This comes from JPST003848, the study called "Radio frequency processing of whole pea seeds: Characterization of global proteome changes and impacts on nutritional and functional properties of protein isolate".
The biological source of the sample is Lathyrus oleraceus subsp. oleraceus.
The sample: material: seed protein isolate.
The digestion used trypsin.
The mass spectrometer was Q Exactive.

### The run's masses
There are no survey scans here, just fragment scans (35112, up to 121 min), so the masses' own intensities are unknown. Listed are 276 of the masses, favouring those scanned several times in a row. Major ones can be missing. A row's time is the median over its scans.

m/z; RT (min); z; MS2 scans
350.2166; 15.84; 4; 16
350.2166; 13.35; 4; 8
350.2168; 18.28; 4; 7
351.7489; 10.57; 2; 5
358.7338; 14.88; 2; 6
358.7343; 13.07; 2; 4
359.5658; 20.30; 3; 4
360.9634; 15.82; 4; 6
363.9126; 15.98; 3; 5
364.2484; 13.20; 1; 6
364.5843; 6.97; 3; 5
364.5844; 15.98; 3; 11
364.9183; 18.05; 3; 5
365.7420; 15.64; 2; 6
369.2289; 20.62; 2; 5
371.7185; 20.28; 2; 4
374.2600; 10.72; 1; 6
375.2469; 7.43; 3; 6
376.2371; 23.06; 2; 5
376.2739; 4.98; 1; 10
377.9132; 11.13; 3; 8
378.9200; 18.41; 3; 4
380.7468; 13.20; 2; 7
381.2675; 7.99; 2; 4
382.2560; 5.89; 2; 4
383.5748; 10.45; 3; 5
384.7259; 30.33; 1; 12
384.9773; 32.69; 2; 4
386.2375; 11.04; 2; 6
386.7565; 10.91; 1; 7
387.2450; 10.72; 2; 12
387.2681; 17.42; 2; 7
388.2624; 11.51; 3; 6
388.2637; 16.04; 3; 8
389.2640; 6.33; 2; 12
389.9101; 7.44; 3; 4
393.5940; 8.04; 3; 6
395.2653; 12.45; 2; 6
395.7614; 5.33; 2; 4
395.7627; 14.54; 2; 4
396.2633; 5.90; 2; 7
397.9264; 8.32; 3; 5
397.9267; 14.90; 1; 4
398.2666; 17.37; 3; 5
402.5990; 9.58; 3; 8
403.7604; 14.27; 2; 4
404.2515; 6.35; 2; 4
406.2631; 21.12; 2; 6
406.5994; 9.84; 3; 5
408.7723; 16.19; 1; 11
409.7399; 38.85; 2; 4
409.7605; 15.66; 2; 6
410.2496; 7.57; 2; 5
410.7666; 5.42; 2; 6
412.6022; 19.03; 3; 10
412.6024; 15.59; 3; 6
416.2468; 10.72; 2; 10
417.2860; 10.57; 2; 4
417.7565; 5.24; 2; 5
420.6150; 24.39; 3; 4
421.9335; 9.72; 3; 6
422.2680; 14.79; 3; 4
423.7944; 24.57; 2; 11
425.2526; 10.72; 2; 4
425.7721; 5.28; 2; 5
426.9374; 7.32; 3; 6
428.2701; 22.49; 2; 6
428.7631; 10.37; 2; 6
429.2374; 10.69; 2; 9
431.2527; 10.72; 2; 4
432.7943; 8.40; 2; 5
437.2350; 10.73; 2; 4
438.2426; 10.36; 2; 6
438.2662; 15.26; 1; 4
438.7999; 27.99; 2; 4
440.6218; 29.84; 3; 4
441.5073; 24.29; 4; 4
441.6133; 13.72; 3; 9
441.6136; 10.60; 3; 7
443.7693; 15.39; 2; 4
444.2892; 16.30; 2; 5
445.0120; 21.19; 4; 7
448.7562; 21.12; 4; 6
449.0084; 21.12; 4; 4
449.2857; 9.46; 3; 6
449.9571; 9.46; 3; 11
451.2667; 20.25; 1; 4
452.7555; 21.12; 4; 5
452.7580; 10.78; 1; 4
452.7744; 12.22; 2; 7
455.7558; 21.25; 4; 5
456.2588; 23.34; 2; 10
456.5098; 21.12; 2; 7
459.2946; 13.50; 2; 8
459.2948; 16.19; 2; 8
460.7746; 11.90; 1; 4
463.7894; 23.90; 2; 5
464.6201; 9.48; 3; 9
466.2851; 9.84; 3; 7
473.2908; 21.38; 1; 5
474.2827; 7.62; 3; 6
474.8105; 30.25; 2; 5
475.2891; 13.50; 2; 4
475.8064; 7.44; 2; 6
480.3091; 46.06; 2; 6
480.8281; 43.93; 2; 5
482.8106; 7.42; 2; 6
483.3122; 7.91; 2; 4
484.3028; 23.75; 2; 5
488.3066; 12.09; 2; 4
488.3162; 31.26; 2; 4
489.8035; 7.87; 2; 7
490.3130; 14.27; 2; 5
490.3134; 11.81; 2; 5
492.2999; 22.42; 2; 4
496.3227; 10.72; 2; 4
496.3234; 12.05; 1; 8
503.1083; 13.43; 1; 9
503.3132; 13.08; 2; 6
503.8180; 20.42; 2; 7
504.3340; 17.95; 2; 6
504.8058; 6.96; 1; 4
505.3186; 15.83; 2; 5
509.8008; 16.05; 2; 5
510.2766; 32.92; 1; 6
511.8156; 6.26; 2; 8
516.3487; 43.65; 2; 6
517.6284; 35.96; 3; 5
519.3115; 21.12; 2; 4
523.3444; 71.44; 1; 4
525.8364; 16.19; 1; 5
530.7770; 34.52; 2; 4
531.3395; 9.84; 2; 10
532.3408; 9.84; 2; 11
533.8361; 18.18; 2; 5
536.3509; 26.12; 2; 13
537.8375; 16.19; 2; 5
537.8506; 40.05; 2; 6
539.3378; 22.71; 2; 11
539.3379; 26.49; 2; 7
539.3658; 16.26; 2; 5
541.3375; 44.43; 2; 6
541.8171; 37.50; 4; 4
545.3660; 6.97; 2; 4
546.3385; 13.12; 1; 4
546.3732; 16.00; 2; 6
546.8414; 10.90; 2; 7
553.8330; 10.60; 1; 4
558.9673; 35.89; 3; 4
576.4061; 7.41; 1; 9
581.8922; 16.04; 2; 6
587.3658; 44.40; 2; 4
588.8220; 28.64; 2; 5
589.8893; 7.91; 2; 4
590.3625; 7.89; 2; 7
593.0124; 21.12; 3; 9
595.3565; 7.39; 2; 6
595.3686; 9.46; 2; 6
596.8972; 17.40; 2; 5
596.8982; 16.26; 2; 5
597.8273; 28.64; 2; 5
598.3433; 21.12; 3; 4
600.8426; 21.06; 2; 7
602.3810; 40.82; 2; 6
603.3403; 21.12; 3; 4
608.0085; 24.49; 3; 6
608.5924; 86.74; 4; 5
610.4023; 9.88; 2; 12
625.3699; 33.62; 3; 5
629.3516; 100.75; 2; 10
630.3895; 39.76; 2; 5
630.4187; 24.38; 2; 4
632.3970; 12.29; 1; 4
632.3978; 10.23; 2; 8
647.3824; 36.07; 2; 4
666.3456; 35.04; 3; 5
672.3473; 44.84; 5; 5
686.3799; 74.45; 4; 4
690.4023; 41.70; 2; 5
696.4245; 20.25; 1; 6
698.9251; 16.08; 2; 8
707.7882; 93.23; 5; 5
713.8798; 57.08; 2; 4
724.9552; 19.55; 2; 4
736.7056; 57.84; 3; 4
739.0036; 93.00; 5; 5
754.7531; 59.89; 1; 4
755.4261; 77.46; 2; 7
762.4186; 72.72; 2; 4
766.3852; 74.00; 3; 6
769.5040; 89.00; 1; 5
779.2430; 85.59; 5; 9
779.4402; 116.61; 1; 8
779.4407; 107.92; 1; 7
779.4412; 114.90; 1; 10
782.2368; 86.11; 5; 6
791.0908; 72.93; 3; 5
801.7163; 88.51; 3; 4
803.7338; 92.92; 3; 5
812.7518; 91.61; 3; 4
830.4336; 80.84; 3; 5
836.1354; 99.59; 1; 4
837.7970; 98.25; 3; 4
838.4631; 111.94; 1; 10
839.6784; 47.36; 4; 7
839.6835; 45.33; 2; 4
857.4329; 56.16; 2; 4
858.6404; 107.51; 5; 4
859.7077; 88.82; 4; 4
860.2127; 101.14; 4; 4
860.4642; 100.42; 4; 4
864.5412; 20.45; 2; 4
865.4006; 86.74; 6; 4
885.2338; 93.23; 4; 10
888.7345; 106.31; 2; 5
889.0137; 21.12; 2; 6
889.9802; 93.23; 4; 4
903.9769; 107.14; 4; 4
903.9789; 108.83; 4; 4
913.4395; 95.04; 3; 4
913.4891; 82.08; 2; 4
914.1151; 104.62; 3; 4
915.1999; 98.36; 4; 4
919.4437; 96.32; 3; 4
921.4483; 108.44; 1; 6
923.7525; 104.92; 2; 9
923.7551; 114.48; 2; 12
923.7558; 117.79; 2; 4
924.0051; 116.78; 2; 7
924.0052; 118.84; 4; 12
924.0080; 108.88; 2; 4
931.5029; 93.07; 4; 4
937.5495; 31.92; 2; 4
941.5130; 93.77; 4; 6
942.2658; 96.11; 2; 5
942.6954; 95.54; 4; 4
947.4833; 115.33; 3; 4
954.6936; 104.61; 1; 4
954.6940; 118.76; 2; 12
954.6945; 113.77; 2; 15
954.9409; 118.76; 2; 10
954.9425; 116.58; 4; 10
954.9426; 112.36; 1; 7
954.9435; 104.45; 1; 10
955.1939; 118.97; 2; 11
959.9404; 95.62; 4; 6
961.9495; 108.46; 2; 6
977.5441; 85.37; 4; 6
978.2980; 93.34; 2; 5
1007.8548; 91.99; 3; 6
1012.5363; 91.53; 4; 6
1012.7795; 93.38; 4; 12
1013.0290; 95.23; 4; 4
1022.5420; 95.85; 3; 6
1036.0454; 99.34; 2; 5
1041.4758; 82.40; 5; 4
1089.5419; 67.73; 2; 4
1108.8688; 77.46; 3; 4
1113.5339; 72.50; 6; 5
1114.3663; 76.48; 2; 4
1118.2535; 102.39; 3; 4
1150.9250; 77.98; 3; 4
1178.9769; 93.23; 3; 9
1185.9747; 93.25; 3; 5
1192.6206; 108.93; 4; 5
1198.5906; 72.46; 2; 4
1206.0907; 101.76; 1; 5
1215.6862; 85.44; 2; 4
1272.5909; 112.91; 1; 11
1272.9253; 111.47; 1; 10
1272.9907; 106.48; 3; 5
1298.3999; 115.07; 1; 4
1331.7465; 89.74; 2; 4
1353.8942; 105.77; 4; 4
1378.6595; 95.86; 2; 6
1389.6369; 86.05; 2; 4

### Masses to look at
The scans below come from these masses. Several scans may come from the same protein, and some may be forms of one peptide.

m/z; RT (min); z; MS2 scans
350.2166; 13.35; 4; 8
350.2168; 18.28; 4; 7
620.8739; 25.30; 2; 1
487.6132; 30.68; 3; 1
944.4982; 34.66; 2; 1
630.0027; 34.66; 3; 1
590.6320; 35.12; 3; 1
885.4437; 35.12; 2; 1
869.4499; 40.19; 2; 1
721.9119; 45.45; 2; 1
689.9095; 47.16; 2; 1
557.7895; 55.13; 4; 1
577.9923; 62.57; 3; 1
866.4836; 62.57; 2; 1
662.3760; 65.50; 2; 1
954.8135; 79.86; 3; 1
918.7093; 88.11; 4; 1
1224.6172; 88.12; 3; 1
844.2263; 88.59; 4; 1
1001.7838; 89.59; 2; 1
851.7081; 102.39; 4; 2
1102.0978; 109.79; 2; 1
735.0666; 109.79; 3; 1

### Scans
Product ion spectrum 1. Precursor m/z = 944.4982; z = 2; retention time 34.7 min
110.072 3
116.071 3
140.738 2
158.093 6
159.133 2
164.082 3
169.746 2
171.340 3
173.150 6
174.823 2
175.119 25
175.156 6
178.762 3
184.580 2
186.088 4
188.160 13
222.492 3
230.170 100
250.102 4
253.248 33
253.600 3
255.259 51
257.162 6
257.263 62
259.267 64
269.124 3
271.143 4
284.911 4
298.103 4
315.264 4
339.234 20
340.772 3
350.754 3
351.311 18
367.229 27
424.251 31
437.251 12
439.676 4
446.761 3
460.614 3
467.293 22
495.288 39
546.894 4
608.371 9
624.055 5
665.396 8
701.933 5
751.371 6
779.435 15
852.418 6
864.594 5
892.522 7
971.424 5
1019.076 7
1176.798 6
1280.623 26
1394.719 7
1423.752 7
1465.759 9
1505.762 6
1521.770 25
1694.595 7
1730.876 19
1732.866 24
Fragment matches:
110.072 → imm H
158.093 → y1-NH3
175.119 → y1
230.170 → intact tag
257.162 → y2-NH3
339.234 → a1
367.229 → b1
424.251 → b2
437.251 → y3
446.761 → b8++
467.293 → a3
495.288 → b3
608.371 → b4
665.396 → b5
751.371 → y6
779.435 → b7
852.418 → y7
892.522 → b8
1280.623 → y13
1521.770 → y16
Best hit: (tmt)-HGAIGGGIGSTGQEYVR (confidence 99%)
From: Dehydrin (KIW84_011009, A0A9D4YMF5)

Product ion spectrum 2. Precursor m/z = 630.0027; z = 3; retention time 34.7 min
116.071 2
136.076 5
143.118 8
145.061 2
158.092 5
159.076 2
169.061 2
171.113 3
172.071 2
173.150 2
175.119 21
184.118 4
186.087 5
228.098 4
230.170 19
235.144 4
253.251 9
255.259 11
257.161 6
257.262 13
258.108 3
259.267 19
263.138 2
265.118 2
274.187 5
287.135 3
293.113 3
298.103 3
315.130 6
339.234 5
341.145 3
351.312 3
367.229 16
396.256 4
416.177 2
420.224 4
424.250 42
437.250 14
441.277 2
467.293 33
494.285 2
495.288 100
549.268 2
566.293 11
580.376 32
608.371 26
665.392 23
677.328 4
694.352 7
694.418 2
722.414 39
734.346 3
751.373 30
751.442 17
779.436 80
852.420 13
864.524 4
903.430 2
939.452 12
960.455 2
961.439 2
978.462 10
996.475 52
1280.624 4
The same neutral mass as scan 1, at another charge and at about the same time. Shared peaks include that scan's b4, b5, b7, y1, y3, y6, y7 and y13.
Fragment matches:
136.076 → imm Y
143.118 → internal-IG-CO
145.061 → internal-GS
158.092 → y1-NH3
159.076 → internal-TG
171.113 → internal-IG
172.071 → internal-GGG
175.119 → y1
184.118 → b1++
186.087 → internal-GQ
230.170 → intact tag
235.144 → internal-YV-CO
257.161 → y2-NH3
258.108 → internal-QE
263.138 → internal-YV
265.118 → internal-EY-CO
274.187 → y2
287.135 → internal-TGQ
293.113 → internal-EY
315.130 → internal-GQE
339.234 → a1
367.229 → b1
396.256 → a2
416.177 → internal-TGQE
420.224 → y3-NH3
424.250 → b2
437.250 → y3
467.293 → a3
495.288 → b3
549.268 → y4-NH3
566.293 → y4
580.376 → a4
608.371 → b4
665.392 → b5
677.328 → y5-NH3
694.352 → y5
694.418 → a6
722.414 → b6
734.346 → y6-NH3
751.373 → y6
751.442 → a7
779.436 → b7
852.420 → y7
939.452 → y8
978.462 → y9-H2O
996.475 → y9
1280.624 → y13
Best hit: (tmt)-HGAIGGGIGSTGQEYVR (confidence 99%)
From: Dehydrin (KIW84_011009, A0A9D4YMF5)

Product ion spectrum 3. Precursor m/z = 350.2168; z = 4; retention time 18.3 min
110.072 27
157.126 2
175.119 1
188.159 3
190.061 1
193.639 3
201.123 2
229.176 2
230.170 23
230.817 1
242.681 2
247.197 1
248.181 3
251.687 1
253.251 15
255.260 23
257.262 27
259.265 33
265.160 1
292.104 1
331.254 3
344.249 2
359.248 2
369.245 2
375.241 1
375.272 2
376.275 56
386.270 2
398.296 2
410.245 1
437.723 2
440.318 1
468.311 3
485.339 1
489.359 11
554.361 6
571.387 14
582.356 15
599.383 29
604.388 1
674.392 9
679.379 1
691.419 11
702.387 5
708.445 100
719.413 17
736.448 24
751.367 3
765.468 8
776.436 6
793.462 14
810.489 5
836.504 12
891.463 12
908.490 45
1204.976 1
Fragment matches:
110.072 → imm H
193.639 → b1++
230.170 → intact tag
265.160 → b5+++
359.248 → y1-NH3
376.275 → y1
386.270 → b1
468.311 → b2-NH3
485.339 → b2
489.359 → y2
571.387 → a3
582.356 → b3-NH3
599.383 → b3
604.388 → y3
708.445 → a4
719.413 → b4-NH3
736.448 → b4
765.468 → a5
776.436 → b5-NH3
793.462 → b5
891.463 → b6-NH3
908.490 → b6
Best hit: (tmt)-RVNHGDLK(tmt) via the M+1 peak (confidence 99%)
From: Dehydrin (KIW84_011009, A0A9D4YMF5)

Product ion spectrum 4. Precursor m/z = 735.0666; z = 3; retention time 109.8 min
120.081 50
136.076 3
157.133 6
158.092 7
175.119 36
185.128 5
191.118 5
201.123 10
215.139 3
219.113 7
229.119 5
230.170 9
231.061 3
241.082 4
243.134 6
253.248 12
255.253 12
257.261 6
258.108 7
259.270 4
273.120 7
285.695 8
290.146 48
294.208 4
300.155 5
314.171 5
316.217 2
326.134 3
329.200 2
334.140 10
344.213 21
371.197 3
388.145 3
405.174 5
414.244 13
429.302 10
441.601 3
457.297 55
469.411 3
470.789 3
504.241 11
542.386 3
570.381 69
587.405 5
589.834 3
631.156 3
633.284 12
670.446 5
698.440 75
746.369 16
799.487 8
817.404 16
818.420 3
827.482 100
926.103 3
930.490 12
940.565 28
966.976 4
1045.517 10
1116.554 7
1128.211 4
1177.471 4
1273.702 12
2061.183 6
Fragment matches:
120.081 → imm F
157.133 → internal-IA-CO
158.092 → y1-NH3
175.119 → y1
185.128 → internal-IA
191.118 → internal-FA-CO
201.123 → internal-DI-CO
215.139 → internal-EL-CO
219.113 → internal-FA
229.119 → internal-DI
230.170 → intact tag
231.061 → internal-DD
243.134 → internal-EL
258.108 → internal-QE
273.120 → y2-NH3
290.146 → y2
300.155 → internal-ADI
314.171 → internal-ALE
316.217 → a1
334.140 → internal-FAD
344.213 → b1
388.145 → y3-NH3
405.174 → y3
429.302 → a2
457.297 → b2
504.241 → y4
542.386 → a3
570.381 → b3
633.284 → y5
670.446 → a4
698.440 → b4
746.369 → y6
799.487 → a5
817.404 → y7
827.482 → b5
930.490 → y8
940.565 → b6
1045.517 → y9
1116.554 → y10
1273.702 → b9
Best hit: (tmt)-NLLQELFADIALEVDDR (confidence 99%)
From: Uncharacterized protein (KIW84_075956, A0A9D4VXT3)

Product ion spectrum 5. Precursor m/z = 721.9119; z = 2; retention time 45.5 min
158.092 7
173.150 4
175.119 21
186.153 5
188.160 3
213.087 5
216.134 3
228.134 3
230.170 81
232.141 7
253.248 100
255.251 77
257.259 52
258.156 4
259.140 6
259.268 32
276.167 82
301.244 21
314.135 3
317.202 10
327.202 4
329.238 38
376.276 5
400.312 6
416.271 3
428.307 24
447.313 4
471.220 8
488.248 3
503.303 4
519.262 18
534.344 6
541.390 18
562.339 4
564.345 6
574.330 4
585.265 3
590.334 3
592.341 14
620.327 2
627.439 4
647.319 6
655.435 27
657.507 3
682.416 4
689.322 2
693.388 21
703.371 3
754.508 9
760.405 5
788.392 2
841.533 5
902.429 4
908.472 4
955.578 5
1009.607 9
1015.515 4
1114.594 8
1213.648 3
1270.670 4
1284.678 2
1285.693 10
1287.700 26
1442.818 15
Fragment matches:
158.092 → y1-NH3
175.119 → y1
230.170 → intact tag
258.156 → y2-H2O
259.140 → y2-NH3
276.167 → y2
301.244 → a1
314.135 → internal-PDT
327.202 → internal-VLN
329.238 → b1
400.312 → a2
428.307 → b2
471.220 → y4-NH3
488.248 → y4
541.390 → b3
585.265 → y5-NH3
627.439 → a4
655.435 → b4
689.322 → y6
754.508 → b5
788.392 → y7
841.533 → b6
902.429 → y8
955.578 → b7
1015.515 → y9
1114.594 → y10
1442.818 → precursor
Best hit: (tmt)-VVLNVSNPDTR (confidence 99%)
From: ERBB-3 BINDING PROTEIN 1 (KIW84_056729, A0A9D4X406)

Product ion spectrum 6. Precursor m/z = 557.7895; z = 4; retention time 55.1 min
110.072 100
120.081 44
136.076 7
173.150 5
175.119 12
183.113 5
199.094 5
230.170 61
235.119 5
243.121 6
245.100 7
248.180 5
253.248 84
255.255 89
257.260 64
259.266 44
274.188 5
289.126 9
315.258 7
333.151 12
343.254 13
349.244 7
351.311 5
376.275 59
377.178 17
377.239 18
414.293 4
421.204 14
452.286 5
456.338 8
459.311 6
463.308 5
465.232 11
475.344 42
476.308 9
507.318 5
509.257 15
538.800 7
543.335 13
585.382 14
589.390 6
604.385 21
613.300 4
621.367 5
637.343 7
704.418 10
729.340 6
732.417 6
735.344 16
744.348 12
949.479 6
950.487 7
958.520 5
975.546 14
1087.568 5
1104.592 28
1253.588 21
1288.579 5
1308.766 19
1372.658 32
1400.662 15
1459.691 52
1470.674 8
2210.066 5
Fragment matches:
110.072 → imm H
120.081 → imm F
230.170 → intact tag
349.244 → a1
376.275 → y1
377.239 → b1
475.344 → y2
476.308 → b2
589.390 → b3
604.385 → y3
704.418 → b4
735.344 → b10-H2O++
744.348 → b10++
958.520 → b6-NH3
975.546 → b6
1087.568 → b7-NH3
1104.592 → b7
1253.588 → b8
1372.658 → a9
1400.662 → b9
1470.674 → b10-NH3
Best hit: [+229.1629]-FVIDRDEC[+45.9877]FSHEVK[+229.1629] (confidence 90%)
From: GOLD domain-containing protein (KIW84_020064, A0A9D4Y8P1)

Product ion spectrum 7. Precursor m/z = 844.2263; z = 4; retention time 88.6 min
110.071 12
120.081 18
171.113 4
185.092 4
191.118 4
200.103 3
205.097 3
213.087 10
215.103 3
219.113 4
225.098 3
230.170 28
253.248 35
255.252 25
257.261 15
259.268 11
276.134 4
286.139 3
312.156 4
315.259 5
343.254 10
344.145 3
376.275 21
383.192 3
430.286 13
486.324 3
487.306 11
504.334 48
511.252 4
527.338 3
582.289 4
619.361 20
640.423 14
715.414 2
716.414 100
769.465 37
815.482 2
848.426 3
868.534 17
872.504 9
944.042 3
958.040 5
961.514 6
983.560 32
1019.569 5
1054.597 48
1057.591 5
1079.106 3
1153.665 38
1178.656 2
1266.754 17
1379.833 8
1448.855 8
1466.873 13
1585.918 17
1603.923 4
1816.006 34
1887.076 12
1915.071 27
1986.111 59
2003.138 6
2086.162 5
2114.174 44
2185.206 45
Fragment matches:
110.071 → imm H
120.081 → imm F
171.113 → internal-AV
185.092 → internal-SP
191.118 → internal-AF-CO
200.103 → internal-AQ
205.097 → internal-FG
213.087 → internal-PD
215.103 → internal-VD
219.113 → internal-AF
225.098 → internal-SH
230.170 → intact tag
276.134 → internal-AFG
286.139 → internal-VDA
312.156 → internal-PDV
315.259 → a1
343.254 → b1
344.145 → internal-EVD
376.275 → y1
383.192 → internal-PDVA
430.286 → b2
486.324 → y2-H2O
487.306 → y2-NH3
504.334 → y2
511.252 → internal-PDVAQ
527.338 → b3
582.289 → internal-PDVAQA
619.361 → y3
640.423 → b4
716.414 → y4
769.465 → b5
815.482 → y5
868.534 → b6
872.504 → y6
958.040 → b16++
983.560 → b7
1019.569 → y7
1054.597 → b8
1057.591 → b18++
1153.665 → b9
1266.754 → b10
1379.833 → b11
1448.855 → b12-H2O
1466.873 → b12
1585.918 → b13-H2O
1603.923 → b13
1816.006 → b15
1887.076 → a16
1915.071 → b16
1986.111 → b17
2086.162 → a18
2114.174 → b18
2185.206 → b19
Best hit: (tmt)-ISPIEVDAVLLSHPDVAQAVAFGVPDQK(tmt) (confidence 99%)
From: Oxalate--CoA ligase (KIW84_012863, A0A9D5GWX9)

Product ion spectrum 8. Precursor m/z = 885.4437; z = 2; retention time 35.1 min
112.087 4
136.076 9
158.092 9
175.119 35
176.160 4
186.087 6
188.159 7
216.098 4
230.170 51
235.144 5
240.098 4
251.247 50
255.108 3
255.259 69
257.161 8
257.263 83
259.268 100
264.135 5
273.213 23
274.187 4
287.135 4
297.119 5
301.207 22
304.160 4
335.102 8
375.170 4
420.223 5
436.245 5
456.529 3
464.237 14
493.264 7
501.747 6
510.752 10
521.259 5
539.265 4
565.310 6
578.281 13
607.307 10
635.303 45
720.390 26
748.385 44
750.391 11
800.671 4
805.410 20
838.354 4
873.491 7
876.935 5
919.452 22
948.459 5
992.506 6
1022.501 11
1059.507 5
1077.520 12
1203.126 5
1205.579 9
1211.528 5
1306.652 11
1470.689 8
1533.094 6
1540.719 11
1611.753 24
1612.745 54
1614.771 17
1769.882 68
Fragment matches:
112.087 → imm R-NH3
136.076 → imm Y
158.092 → y1-NH3
175.119 → y1
230.170 → intact tag
257.161 → y2-NH3
273.213 → a1
274.187 → y2
287.135 → internal-TGQ
301.207 → b1
335.102 → internal-M(diox)GGG
420.223 → y3-NH3
436.245 → a2
464.237 → b2
493.264 → a3
521.259 → b3
565.310 → y4
578.281 → b4
607.307 → a5
635.303 → b5
720.390 → a6
748.385 → b6
750.391 → y6
805.410 → b7
876.935 → precursor-NH3++
919.452 → b8
948.459 → y8-NH3
1022.501 → y9
1059.507 → b10-H2O
1077.520 → b10
1205.579 → b11
1306.652 → y13
1769.882 → precursor
Best hit: (tmt)-AM(diox)GGGIGNTGQQYVR (confidence 90%)
From: Dehydrin (KIW84_011009, A0A9D4YMF5)

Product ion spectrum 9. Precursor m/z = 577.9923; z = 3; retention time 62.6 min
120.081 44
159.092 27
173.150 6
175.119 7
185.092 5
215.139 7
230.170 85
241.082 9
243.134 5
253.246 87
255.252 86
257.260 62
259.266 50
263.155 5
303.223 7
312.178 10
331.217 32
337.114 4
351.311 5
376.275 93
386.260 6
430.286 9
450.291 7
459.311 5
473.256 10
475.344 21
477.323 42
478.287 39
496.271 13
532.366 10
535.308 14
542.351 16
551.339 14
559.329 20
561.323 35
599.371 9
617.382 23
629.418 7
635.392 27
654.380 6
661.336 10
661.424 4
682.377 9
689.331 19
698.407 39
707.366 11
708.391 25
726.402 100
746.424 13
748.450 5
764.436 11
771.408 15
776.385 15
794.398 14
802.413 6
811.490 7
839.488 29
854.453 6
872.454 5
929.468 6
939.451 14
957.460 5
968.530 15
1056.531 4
Fragment matches:
120.081 → imm F
215.139 → internal-LE-CO
230.170 → intact tag
243.134 → internal-LE
303.223 → a1
331.217 → b1
376.275 → y1
450.291 → a2
459.311 → y2-H2O
477.323 → y2
478.287 → b2
551.339 → a3
561.323 → b3-H2O
617.382 → y4-H2O
635.392 → y4
698.407 → a4
708.391 → b4-H2O
726.402 → b4
746.424 → y5-H2O
764.436 → y5
811.490 → a5
839.488 → b5
968.530 → b6
Best hit: (tmt)-TFTFLEEGTTK(tmt) (confidence 99%)
From: NAP1- protein 2 (KIW84_055491, A0A9D5AJU2)

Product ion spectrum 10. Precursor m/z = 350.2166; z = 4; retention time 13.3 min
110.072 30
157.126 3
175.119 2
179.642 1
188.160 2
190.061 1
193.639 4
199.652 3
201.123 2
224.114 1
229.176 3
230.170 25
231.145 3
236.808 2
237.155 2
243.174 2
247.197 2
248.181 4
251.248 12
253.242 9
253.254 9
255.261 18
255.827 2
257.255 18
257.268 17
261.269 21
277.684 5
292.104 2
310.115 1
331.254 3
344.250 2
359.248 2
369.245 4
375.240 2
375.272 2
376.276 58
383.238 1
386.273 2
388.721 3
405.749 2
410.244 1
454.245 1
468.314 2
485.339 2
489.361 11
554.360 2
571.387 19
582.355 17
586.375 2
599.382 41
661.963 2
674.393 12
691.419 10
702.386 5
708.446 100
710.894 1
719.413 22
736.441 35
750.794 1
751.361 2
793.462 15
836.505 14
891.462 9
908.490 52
Fragment matches:
110.072 → imm H
193.639 → b1++
230.170 → intact tag
243.174 → b2++
310.115 → internal-HGD
359.248 → y1-NH3
376.276 → y1
386.273 → b1
388.721 → b5-NH3++
468.314 → b2-NH3
485.339 → b2
489.361 → y2
571.387 → a3
582.355 → b3-NH3
586.375 → y3-H2O
599.382 → b3
708.446 → a4
719.413 → b4-NH3
736.441 → b4
793.462 → b5
891.462 → b6-NH3
908.490 → b6
Best hit: (tmt)-RVNHGDLK(tmt) via the M+1 peak (confidence 99%)
From: Dehydrin (KIW84_011009, A0A9D4YMF5)

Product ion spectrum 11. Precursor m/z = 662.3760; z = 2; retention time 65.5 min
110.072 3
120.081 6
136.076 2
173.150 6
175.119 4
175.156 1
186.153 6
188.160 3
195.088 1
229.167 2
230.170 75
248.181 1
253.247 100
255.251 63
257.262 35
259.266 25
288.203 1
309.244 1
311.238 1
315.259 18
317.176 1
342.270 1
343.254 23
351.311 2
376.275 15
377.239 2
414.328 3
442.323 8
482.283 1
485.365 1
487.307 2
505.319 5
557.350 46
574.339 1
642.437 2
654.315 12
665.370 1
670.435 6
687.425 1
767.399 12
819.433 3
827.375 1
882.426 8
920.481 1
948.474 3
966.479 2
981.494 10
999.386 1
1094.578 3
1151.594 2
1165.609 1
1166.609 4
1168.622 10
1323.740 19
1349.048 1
Fragment matches:
230.170 → intact tag
315.259 → a1
343.254 → b1
376.275 → y1
414.328 → a2
442.323 → b2
487.307 → y2-H2O
505.319 → y2
557.350 → b3
642.437 → a4
654.315 → y3
670.435 → b4
767.399 → y4
819.433 → b5
882.426 → y5
920.481 → a6
948.474 → b6
981.494 → y6
1323.740 → precursor
Best hit: [+229.1629]-IVDIC[+45.9877]EK[+229.1629] (confidence 90%)
From: ERBB-3 BINDING PROTEIN 1 (KIW84_056729, A0A9D4X406)

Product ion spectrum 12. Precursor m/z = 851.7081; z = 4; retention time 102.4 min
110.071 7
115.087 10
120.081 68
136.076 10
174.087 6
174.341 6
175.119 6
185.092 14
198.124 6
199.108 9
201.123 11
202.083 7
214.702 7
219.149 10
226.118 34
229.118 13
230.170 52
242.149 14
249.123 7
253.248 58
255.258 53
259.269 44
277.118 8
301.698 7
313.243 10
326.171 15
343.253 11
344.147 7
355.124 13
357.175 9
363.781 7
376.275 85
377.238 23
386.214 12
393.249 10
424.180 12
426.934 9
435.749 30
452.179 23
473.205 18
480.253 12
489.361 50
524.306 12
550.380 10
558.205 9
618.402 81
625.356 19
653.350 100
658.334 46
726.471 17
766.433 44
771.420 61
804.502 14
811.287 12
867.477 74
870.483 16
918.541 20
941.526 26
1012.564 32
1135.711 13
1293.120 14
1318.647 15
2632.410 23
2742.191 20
Fragment matches: none
Best hit: not identified

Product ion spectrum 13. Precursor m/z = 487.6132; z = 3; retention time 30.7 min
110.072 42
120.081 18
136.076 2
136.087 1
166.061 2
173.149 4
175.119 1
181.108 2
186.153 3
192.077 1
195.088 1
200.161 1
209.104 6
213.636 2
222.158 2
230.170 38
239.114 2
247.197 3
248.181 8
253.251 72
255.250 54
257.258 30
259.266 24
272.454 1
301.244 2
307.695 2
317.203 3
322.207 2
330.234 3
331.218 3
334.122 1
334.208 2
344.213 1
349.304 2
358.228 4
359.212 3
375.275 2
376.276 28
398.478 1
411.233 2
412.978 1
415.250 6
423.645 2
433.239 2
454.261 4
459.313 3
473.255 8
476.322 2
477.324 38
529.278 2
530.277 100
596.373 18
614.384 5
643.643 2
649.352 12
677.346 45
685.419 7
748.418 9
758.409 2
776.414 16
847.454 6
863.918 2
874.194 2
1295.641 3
Fragment matches:
110.072 → imm H
120.081 → imm F
181.108 → internal-AH-CO
209.104 → internal-AH
230.170 → intact tag
239.114 → internal-HT
307.695 → y3++
330.234 → a1
334.208 → y4-H2O++
358.228 → b1
376.276 → y1
415.250 → b2
459.313 → y2-H2O
477.324 → y2
530.277 → b3
596.373 → y3-H2O
614.384 → y3
649.352 → a4
677.346 → b4
685.419 → y4
748.418 → a5
758.409 → b5-H2O
776.414 → b5
847.454 → b6
Best hit: (tmt)-QGDFVAHTK(tmt) (confidence 99%)
From: a variant or close relative of ERBB-3 BINDING PROTEIN 1 (KIW84_056729, A0A9D4X406)

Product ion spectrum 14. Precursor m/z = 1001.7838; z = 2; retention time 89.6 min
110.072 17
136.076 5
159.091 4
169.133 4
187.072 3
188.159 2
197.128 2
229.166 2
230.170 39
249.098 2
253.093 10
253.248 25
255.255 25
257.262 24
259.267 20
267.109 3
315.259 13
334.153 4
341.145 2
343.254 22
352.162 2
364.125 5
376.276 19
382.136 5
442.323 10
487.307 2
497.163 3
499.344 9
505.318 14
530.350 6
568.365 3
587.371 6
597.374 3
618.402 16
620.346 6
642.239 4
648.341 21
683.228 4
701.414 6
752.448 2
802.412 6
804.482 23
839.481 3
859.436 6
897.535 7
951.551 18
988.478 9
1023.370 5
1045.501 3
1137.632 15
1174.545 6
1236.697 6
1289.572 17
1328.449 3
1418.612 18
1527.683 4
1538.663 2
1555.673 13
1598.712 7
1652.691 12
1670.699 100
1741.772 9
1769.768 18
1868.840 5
Fragment matches: none
Best hit: no confident match

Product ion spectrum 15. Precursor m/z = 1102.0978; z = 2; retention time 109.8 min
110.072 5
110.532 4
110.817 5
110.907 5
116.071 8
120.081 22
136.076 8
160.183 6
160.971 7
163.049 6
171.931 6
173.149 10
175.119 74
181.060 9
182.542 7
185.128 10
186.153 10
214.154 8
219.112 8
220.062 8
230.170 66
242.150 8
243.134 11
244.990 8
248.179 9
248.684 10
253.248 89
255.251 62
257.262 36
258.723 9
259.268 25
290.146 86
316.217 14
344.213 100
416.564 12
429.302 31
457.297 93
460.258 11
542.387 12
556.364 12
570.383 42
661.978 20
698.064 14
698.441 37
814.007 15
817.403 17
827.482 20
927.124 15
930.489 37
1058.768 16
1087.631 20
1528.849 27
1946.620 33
The same neutral mass as scan 4, in a different charge state and at about the same time. The peaks in common include scan 4's b2, b3, b4, b5, y1, y2, y7 and y8.
Fragment matches:
120.081 → imm F
175.119 → y1
185.128 → internal-IA
214.154 → internal-LQ-CO
219.112 → internal-FA
230.170 → intact tag
242.150 → internal-LQ
243.134 → internal-EL
290.146 → y2
316.217 → a1
344.213 → b1
429.302 → a2
457.297 → b2
542.387 → a3
570.383 → b3
698.441 → b4
817.403 → y7
827.482 → b5
930.489 → y8
1087.631 → b7
Best hit: (tmt)-NLLQELFADIALEVDDR (confidence 99%)
From: Uncharacterized protein (KIW84_075956, A0A9D4VXT3)

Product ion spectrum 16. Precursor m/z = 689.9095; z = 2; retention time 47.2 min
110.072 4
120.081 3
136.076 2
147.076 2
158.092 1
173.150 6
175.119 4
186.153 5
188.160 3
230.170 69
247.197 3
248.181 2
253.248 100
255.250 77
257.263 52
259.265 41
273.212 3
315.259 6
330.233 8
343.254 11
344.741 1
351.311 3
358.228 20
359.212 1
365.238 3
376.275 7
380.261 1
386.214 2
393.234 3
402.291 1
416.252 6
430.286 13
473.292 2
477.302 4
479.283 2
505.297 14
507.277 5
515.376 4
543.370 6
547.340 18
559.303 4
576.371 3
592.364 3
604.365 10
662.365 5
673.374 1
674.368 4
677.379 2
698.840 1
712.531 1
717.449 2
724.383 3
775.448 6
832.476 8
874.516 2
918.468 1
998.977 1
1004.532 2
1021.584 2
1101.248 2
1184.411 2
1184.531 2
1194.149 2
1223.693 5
Fragment matches:
120.081 → imm F
230.170 → intact tag
330.233 → a1
358.228 → b1
376.275 → y1
473.292 → y2-NH3
477.302 → a2
505.297 → b2
547.340 → y3
576.371 → a3
604.365 → b3
662.365 → y4
717.449 → b4
775.448 → y5
832.476 → b5
874.516 → y6
1021.584 → y7
Best hit: (tmt)-QFVIDGNK(tmt) (confidence 99%)
From: a variant or close relative of ERBB-3 BINDING PROTEIN 1 (KIW84_056729, A0A9D4X406)

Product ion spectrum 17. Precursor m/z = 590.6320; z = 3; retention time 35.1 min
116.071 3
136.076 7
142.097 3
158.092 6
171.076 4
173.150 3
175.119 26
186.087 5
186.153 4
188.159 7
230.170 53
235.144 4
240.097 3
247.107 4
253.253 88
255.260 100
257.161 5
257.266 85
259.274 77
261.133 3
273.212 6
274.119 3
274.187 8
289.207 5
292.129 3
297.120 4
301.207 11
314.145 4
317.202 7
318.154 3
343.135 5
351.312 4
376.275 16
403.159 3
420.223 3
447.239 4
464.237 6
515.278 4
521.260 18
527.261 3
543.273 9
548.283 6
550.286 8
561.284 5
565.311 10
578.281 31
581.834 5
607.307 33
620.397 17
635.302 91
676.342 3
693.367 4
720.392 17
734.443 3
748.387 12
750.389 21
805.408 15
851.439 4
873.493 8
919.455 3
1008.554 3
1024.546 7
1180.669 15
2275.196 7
Same neutral mass as scan 8, at another charge and at about the same time. The peaks in common include scan 8's b5, b6, b7, b8, y1, y2, y4 and y6.
Fragment matches:
136.076 → imm Y
158.092 → y1-NH3
175.119 → y1
230.170 → intact tag
257.161 → y2-NH3
273.212 → a1
274.187 → y2
301.207 → b1
314.145 → internal-GQQ
420.223 → y3-NH3
464.237 → b2
521.260 → b3
548.283 → y4-NH3
550.286 → a4
565.311 → y4
578.281 → b4
607.307 → a5
635.302 → b5
676.342 → y5-NH3
693.367 → y5
720.392 → a6
748.387 → b6
750.389 → y6
805.408 → b7
851.439 → y7
919.455 → b8
Best hit: (tmt)-AM(diox)GGGIGNTGQQYVR (confidence 90%)
From: Dehydrin (KIW84_011009, A0A9D4YMF5)

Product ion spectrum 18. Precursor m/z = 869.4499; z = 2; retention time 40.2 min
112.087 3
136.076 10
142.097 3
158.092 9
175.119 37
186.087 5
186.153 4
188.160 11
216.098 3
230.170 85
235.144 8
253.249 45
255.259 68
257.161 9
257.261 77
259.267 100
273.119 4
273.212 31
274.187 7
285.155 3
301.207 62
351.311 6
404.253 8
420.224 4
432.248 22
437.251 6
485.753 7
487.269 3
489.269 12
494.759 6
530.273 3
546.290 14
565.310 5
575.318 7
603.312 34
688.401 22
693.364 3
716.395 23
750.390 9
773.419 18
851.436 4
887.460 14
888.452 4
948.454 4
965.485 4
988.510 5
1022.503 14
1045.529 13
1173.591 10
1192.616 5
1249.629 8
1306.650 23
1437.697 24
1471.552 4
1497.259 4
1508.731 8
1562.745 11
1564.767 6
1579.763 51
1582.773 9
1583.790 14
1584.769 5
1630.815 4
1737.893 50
Relative to scan 8, the neutral mass is about 31.99 Da lighter. Recurring here: scan 8's b1, y1, y2, y4, y6, y9 and y13. Shifted by that mass: scan 8's b2 to 432.248, b3 to 489.269, b4 to 546.290, b5 to 603.312, b6 to 716.395.
Fragment matches:
112.087 → imm R-NH3
136.076 → imm Y
158.092 → y1-NH3
175.119 → y1
186.087 → internal-GQ
216.098 → internal-NT
230.170 → intact tag
257.161 → y2-NH3
273.119 → internal-GNT
273.212 → a1
274.187 → y2
285.155 → internal-IGN
301.207 → b1
404.253 → a2
420.224 → y3-NH3
432.248 → b2
437.251 → y3
489.269 → b3
546.290 → b4
565.310 → y4
575.318 → a5
603.312 → b5
688.401 → a6
693.364 → y5
716.395 → b6
750.390 → y6
773.419 → b7
851.436 → y7
887.460 → b8
948.454 → y8-NH3
965.485 → y8
988.510 → b9
1022.503 → y9
1045.529 → b10
1173.591 → b11
1192.616 → y11
1249.629 → y12
1306.650 → y13
1437.697 → y14
1737.893 → precursor
Best hit: (tmt)-AMGGGIGNTGQQYVR (confidence 99%)
From: Dehydrin (KIW84_011009, A0A9D4YMF5)

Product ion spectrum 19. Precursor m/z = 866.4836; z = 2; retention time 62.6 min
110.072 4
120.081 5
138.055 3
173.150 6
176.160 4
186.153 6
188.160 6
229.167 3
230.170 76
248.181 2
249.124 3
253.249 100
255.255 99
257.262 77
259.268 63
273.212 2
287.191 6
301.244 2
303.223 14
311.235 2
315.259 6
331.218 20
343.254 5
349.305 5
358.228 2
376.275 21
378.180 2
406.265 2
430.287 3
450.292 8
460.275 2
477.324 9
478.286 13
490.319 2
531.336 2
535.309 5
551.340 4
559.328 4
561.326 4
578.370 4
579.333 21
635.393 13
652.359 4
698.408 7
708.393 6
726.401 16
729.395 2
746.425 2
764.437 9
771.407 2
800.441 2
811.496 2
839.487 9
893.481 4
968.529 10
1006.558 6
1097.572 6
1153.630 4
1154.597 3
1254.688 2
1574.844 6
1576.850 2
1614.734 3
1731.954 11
Same neutral mass as scan 9, at another charge and at about the same time. Recurring here: scan 9's b2, b4, b5, b6, y1, y2, y4 and y5.
Fragment matches:
120.081 → imm F
230.170 → intact tag
303.223 → a1
331.218 → b1
376.275 → y1
450.292 → a2
460.275 → b2-H2O
477.324 → y2
478.286 → b2
551.340 → a3
561.326 → b3-H2O
578.370 → y3
579.333 → b3
635.393 → y4
698.408 → a4
708.393 → b4-H2O
726.401 → b4
746.425 → y5-H2O
764.437 → y5
811.496 → a5
839.487 → b5
893.481 → y6
968.529 → b6
1006.558 → y7
1097.572 → b7
1153.630 → y8
1154.597 → b8
1254.688 → y9
1731.954 → precursor
Best hit: (tmt)-TFTFLEEGTTK(tmt) (confidence 99%)
From: NAP1- protein 2 (KIW84_055491, A0A9D5AJU2)

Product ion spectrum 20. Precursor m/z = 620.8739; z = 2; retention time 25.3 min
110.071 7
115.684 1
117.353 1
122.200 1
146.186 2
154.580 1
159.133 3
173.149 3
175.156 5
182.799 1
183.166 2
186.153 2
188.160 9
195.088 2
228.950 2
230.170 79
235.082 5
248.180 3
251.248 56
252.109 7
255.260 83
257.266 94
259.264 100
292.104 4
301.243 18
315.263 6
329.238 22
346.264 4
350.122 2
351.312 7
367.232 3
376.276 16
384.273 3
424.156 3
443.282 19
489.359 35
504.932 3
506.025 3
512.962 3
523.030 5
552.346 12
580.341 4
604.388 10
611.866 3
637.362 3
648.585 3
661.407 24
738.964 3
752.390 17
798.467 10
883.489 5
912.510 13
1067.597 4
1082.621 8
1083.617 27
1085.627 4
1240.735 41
Fragment matches:
110.071 → imm H
230.170 → intact tag
301.243 → a1
329.238 → b1
376.276 → y1
424.156 → internal-NHGD
443.282 → b2
489.359 → y2
552.346 → a3
580.341 → b3
604.388 → y3
611.866 → precursor-H2O++
637.362 → b4
661.407 → y4
752.390 → b5
798.467 → y5
912.510 → y6
1240.735 → precursor
Best hit: (tmt)-VNHGDLK(tmt) (confidence 99%)
From: Dehydrin (KIW84_011009, A0A9D4YMF5)

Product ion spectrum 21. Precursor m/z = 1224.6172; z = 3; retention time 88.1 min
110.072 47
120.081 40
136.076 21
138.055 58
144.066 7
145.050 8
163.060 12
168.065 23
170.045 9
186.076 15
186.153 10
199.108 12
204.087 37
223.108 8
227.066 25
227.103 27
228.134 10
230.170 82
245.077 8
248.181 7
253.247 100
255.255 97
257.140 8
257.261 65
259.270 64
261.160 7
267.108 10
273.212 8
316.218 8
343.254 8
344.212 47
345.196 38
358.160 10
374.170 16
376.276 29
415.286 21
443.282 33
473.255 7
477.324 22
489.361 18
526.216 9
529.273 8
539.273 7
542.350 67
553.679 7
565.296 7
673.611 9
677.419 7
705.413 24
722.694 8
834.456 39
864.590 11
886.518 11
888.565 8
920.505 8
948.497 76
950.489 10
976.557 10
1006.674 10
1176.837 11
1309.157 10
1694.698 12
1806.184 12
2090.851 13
Fragment matches:
110.072 → imm H
120.081 → imm F
136.076 → imm Y
230.170 → intact tag
316.218 → a1
344.212 → b1
374.170 → internal-PEF
415.286 → a2
443.282 → b2
529.273 → y5-NH3
542.350 → b3
677.419 → a4
705.413 → b4
834.456 → b5
920.505 → a6
948.497 → b6
976.557 → y9
Best hit: (tmt)-NVVYENPEFLSYFHEATPEAELGFLNIGSR (confidence 60%)
From: phosphoenolpyruvate carboxylase (KIW84_064879, A0A9D4WDV9), if the peptide is right

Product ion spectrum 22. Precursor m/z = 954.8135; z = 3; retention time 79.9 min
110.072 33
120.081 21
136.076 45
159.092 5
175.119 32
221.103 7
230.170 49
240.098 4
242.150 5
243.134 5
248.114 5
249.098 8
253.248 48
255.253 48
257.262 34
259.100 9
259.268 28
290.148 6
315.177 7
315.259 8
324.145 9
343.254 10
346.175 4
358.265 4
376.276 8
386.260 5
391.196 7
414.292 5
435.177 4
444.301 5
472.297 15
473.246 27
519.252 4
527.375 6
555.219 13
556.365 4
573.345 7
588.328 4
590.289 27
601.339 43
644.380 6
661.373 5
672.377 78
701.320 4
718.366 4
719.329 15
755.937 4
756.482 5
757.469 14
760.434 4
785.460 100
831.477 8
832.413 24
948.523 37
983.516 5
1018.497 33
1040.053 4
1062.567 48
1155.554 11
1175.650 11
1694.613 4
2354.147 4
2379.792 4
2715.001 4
Fragment matches:
110.072 → imm H
120.081 → imm F
136.076 → imm Y
159.092 → imm W
175.119 → y1
230.170 → intact tag
242.150 → internal-IQ
243.134 → internal-LE
290.148 → y2
315.259 → a1
324.145 → internal-HW
343.254 → b1
391.196 → y3
444.301 → a2
472.297 → b2
519.252 → y4
573.345 → a3
590.289 → y5
601.339 → b3
644.380 → a4
672.377 → b4
701.320 → y6-H2O
719.329 → y6
757.469 → a5
785.460 → b5
832.413 → y7
948.523 → b6
1018.497 → y8
1062.567 → b7
1155.554 → y9
1175.650 → b8
Best hit: (tmt)-LEEALYNIQFEQHWLEAQTDR (confidence 99%)
From: GOLD domain-containing protein (KIW84_020064, A0A9D4Y8P1)

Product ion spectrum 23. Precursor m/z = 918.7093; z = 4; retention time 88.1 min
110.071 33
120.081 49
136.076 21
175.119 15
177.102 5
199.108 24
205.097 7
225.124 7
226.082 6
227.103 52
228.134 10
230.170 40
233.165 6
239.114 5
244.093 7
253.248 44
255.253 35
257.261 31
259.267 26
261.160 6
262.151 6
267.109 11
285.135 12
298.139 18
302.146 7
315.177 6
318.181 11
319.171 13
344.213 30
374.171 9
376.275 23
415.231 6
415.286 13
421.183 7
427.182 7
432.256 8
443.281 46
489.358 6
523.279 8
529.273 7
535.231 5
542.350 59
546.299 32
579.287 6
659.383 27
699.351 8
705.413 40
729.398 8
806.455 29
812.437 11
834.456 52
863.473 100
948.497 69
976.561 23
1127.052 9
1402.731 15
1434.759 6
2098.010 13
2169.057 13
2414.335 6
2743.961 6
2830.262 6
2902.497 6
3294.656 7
Fragment matches:
110.071 → imm H
120.081 → imm F
136.076 → imm Y
175.119 → y1
177.102 → internal-GF-CO
199.108 → internal-TP
205.097 → internal-GF
226.082 → internal-EN-H2O
227.103 → internal-PE
228.134 → internal-LN
230.170 → intact tag
233.165 → internal-FL-CO
239.114 → internal-HE-CO
244.093 → internal-EN
261.160 → internal-FL
262.151 → y2
267.109 → internal-HE
285.135 → internal-FH
298.139 → internal-PEA
302.146 → y3-NH3
318.181 → internal-LGF
319.171 → y3
344.213 → b1
374.171 → internal-PEF
415.231 → y4-NH3
415.286 → a2
427.182 → internal-PEAE
432.256 → y4
443.281 → b2
529.273 → y5-NH3
535.231 → internal-SYFH
542.350 → b3
546.299 → y5
659.383 → y6
705.413 → b4
806.455 → y7
834.456 → b5
863.473 → y8
948.497 → b6
976.561 → y9
1402.731 → y13
1434.759 → b10
2098.010 → b15
2169.057 → b16
Best hit: (tmt)-NVVYENPEFLSYFHEATPEAELGFLNIGSR (confidence 99%)
From: phosphoenolpyruvate carboxylase (KIW84_064879, A0A9D4WDV9)

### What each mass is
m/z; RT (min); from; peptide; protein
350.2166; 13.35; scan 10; (tmt)-RVNHGDLK(tmt) via the M+1 peak; Dehydrin (A0A9D4YMF5)
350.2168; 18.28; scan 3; (tmt)-RVNHGDLK(tmt) via the M+1 peak; Dehydrin (A0A9D4YMF5)
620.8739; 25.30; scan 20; (tmt)-VNHGDLK(tmt); Dehydrin (A0A9D4YMF5)
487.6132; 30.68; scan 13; (tmt)-QGDFVAHTK(tmt); a variant or close relative of ERBB-3 BINDING PROTEIN 1 (A0A9D4X406)
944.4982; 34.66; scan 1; (tmt)-HGAIGGGIGSTGQEYVR; Dehydrin (A0A9D4YMF5)
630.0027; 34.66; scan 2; (tmt)-HGAIGGGIGSTGQEYVR; Dehydrin (A0A9D4YMF5)
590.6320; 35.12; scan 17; (tmt)-AM(diox)GGGIGNTGQQYVR; Dehydrin (A0A9D4YMF5)
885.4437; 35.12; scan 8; (tmt)-AM(diox)GGGIGNTGQQYVR; Dehydrin (A0A9D4YMF5)
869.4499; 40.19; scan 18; (tmt)-AMGGGIGNTGQQYVR; Dehydrin (A0A9D4YMF5)
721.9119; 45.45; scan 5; (tmt)-VVLNVSNPDTR; ERBB-3 BINDING PROTEIN 1 (A0A9D4X406)
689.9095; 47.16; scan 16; (tmt)-QFVIDGNK(tmt); a variant or close relative of ERBB-3 BINDING PROTEIN 1 (A0A9D4X406)
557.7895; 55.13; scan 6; [+229.1629]-FVIDRDEC[+45.9877]FSHEVK[+229.1629]; GOLD domain-containing protein (A0A9D4Y8P1)
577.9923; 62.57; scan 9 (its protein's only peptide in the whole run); (tmt)-TFTFLEEGTTK(tmt); NAP1- protein 2 (A0A9D5AJU2) (rests on one peptide)
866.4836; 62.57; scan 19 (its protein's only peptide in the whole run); (tmt)-TFTFLEEGTTK(tmt); NAP1- protein 2 (A0A9D5AJU2) (rests on one peptide)
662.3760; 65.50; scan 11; [+229.1629]-IVDIC[+45.9877]EK[+229.1629]; ERBB-3 BINDING PROTEIN 1 (A0A9D4X406)
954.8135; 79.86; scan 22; (tmt)-LEEALYNIQFEQHWLEAQTDR; GOLD domain-containing protein (A0A9D4Y8P1)
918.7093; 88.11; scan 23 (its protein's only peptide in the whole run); (tmt)-NVVYENPEFLSYFHEATPEAELGFLNIGSR; phosphoenolpyruvate carboxylase (A0A9D4WDV9) (rests on one peptide)
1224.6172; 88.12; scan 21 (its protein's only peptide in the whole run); (tmt)-NVVYENPEFLSYFHEATPEAELGFLNIGSR (uncertain); phosphoenolpyruvate carboxylase (A0A9D4WDV9), if the peptide is right (rests on one peptide)
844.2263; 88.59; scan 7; (tmt)-ISPIEVDAVLLSHPDVAQAVAFGVPDQK(tmt); Oxalate--CoA ligase (A0A9D5GWX9)
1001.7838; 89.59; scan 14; no label; -
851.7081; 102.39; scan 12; no label; -
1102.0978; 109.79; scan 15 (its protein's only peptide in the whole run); (tmt)-NLLQELFADIALEVDDR; Uncharacterized protein (A0A9D4VXT3) (rests on one peptide)
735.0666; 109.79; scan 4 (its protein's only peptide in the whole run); (tmt)-NLLQELFADIALEVDDR; Uncharacterized protein (A0A9D4VXT3) (rests on one peptide)

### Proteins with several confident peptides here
- Scans 1, 2, 3, 8, 10, 17, 18 and 20: 4 peptides of Dehydrin (KIW84_011009, A0A9D4YMF5). These scans cover residues 208-232 and 243-257 of its 324 residues.
- Scans 5, 11, 13 and 16: 4 peptides of ERBB-3 BINDING PROTEIN 1 (KIW84_056729, A0A9D4X406) or of its close relatives.
- Scans 6 and 22: 2 peptides of GOLD domain-containing protein (KIW84_020064, A0A9D4Y8P1). These scans cover residues 25-38 and 142-162 of its 209 residues.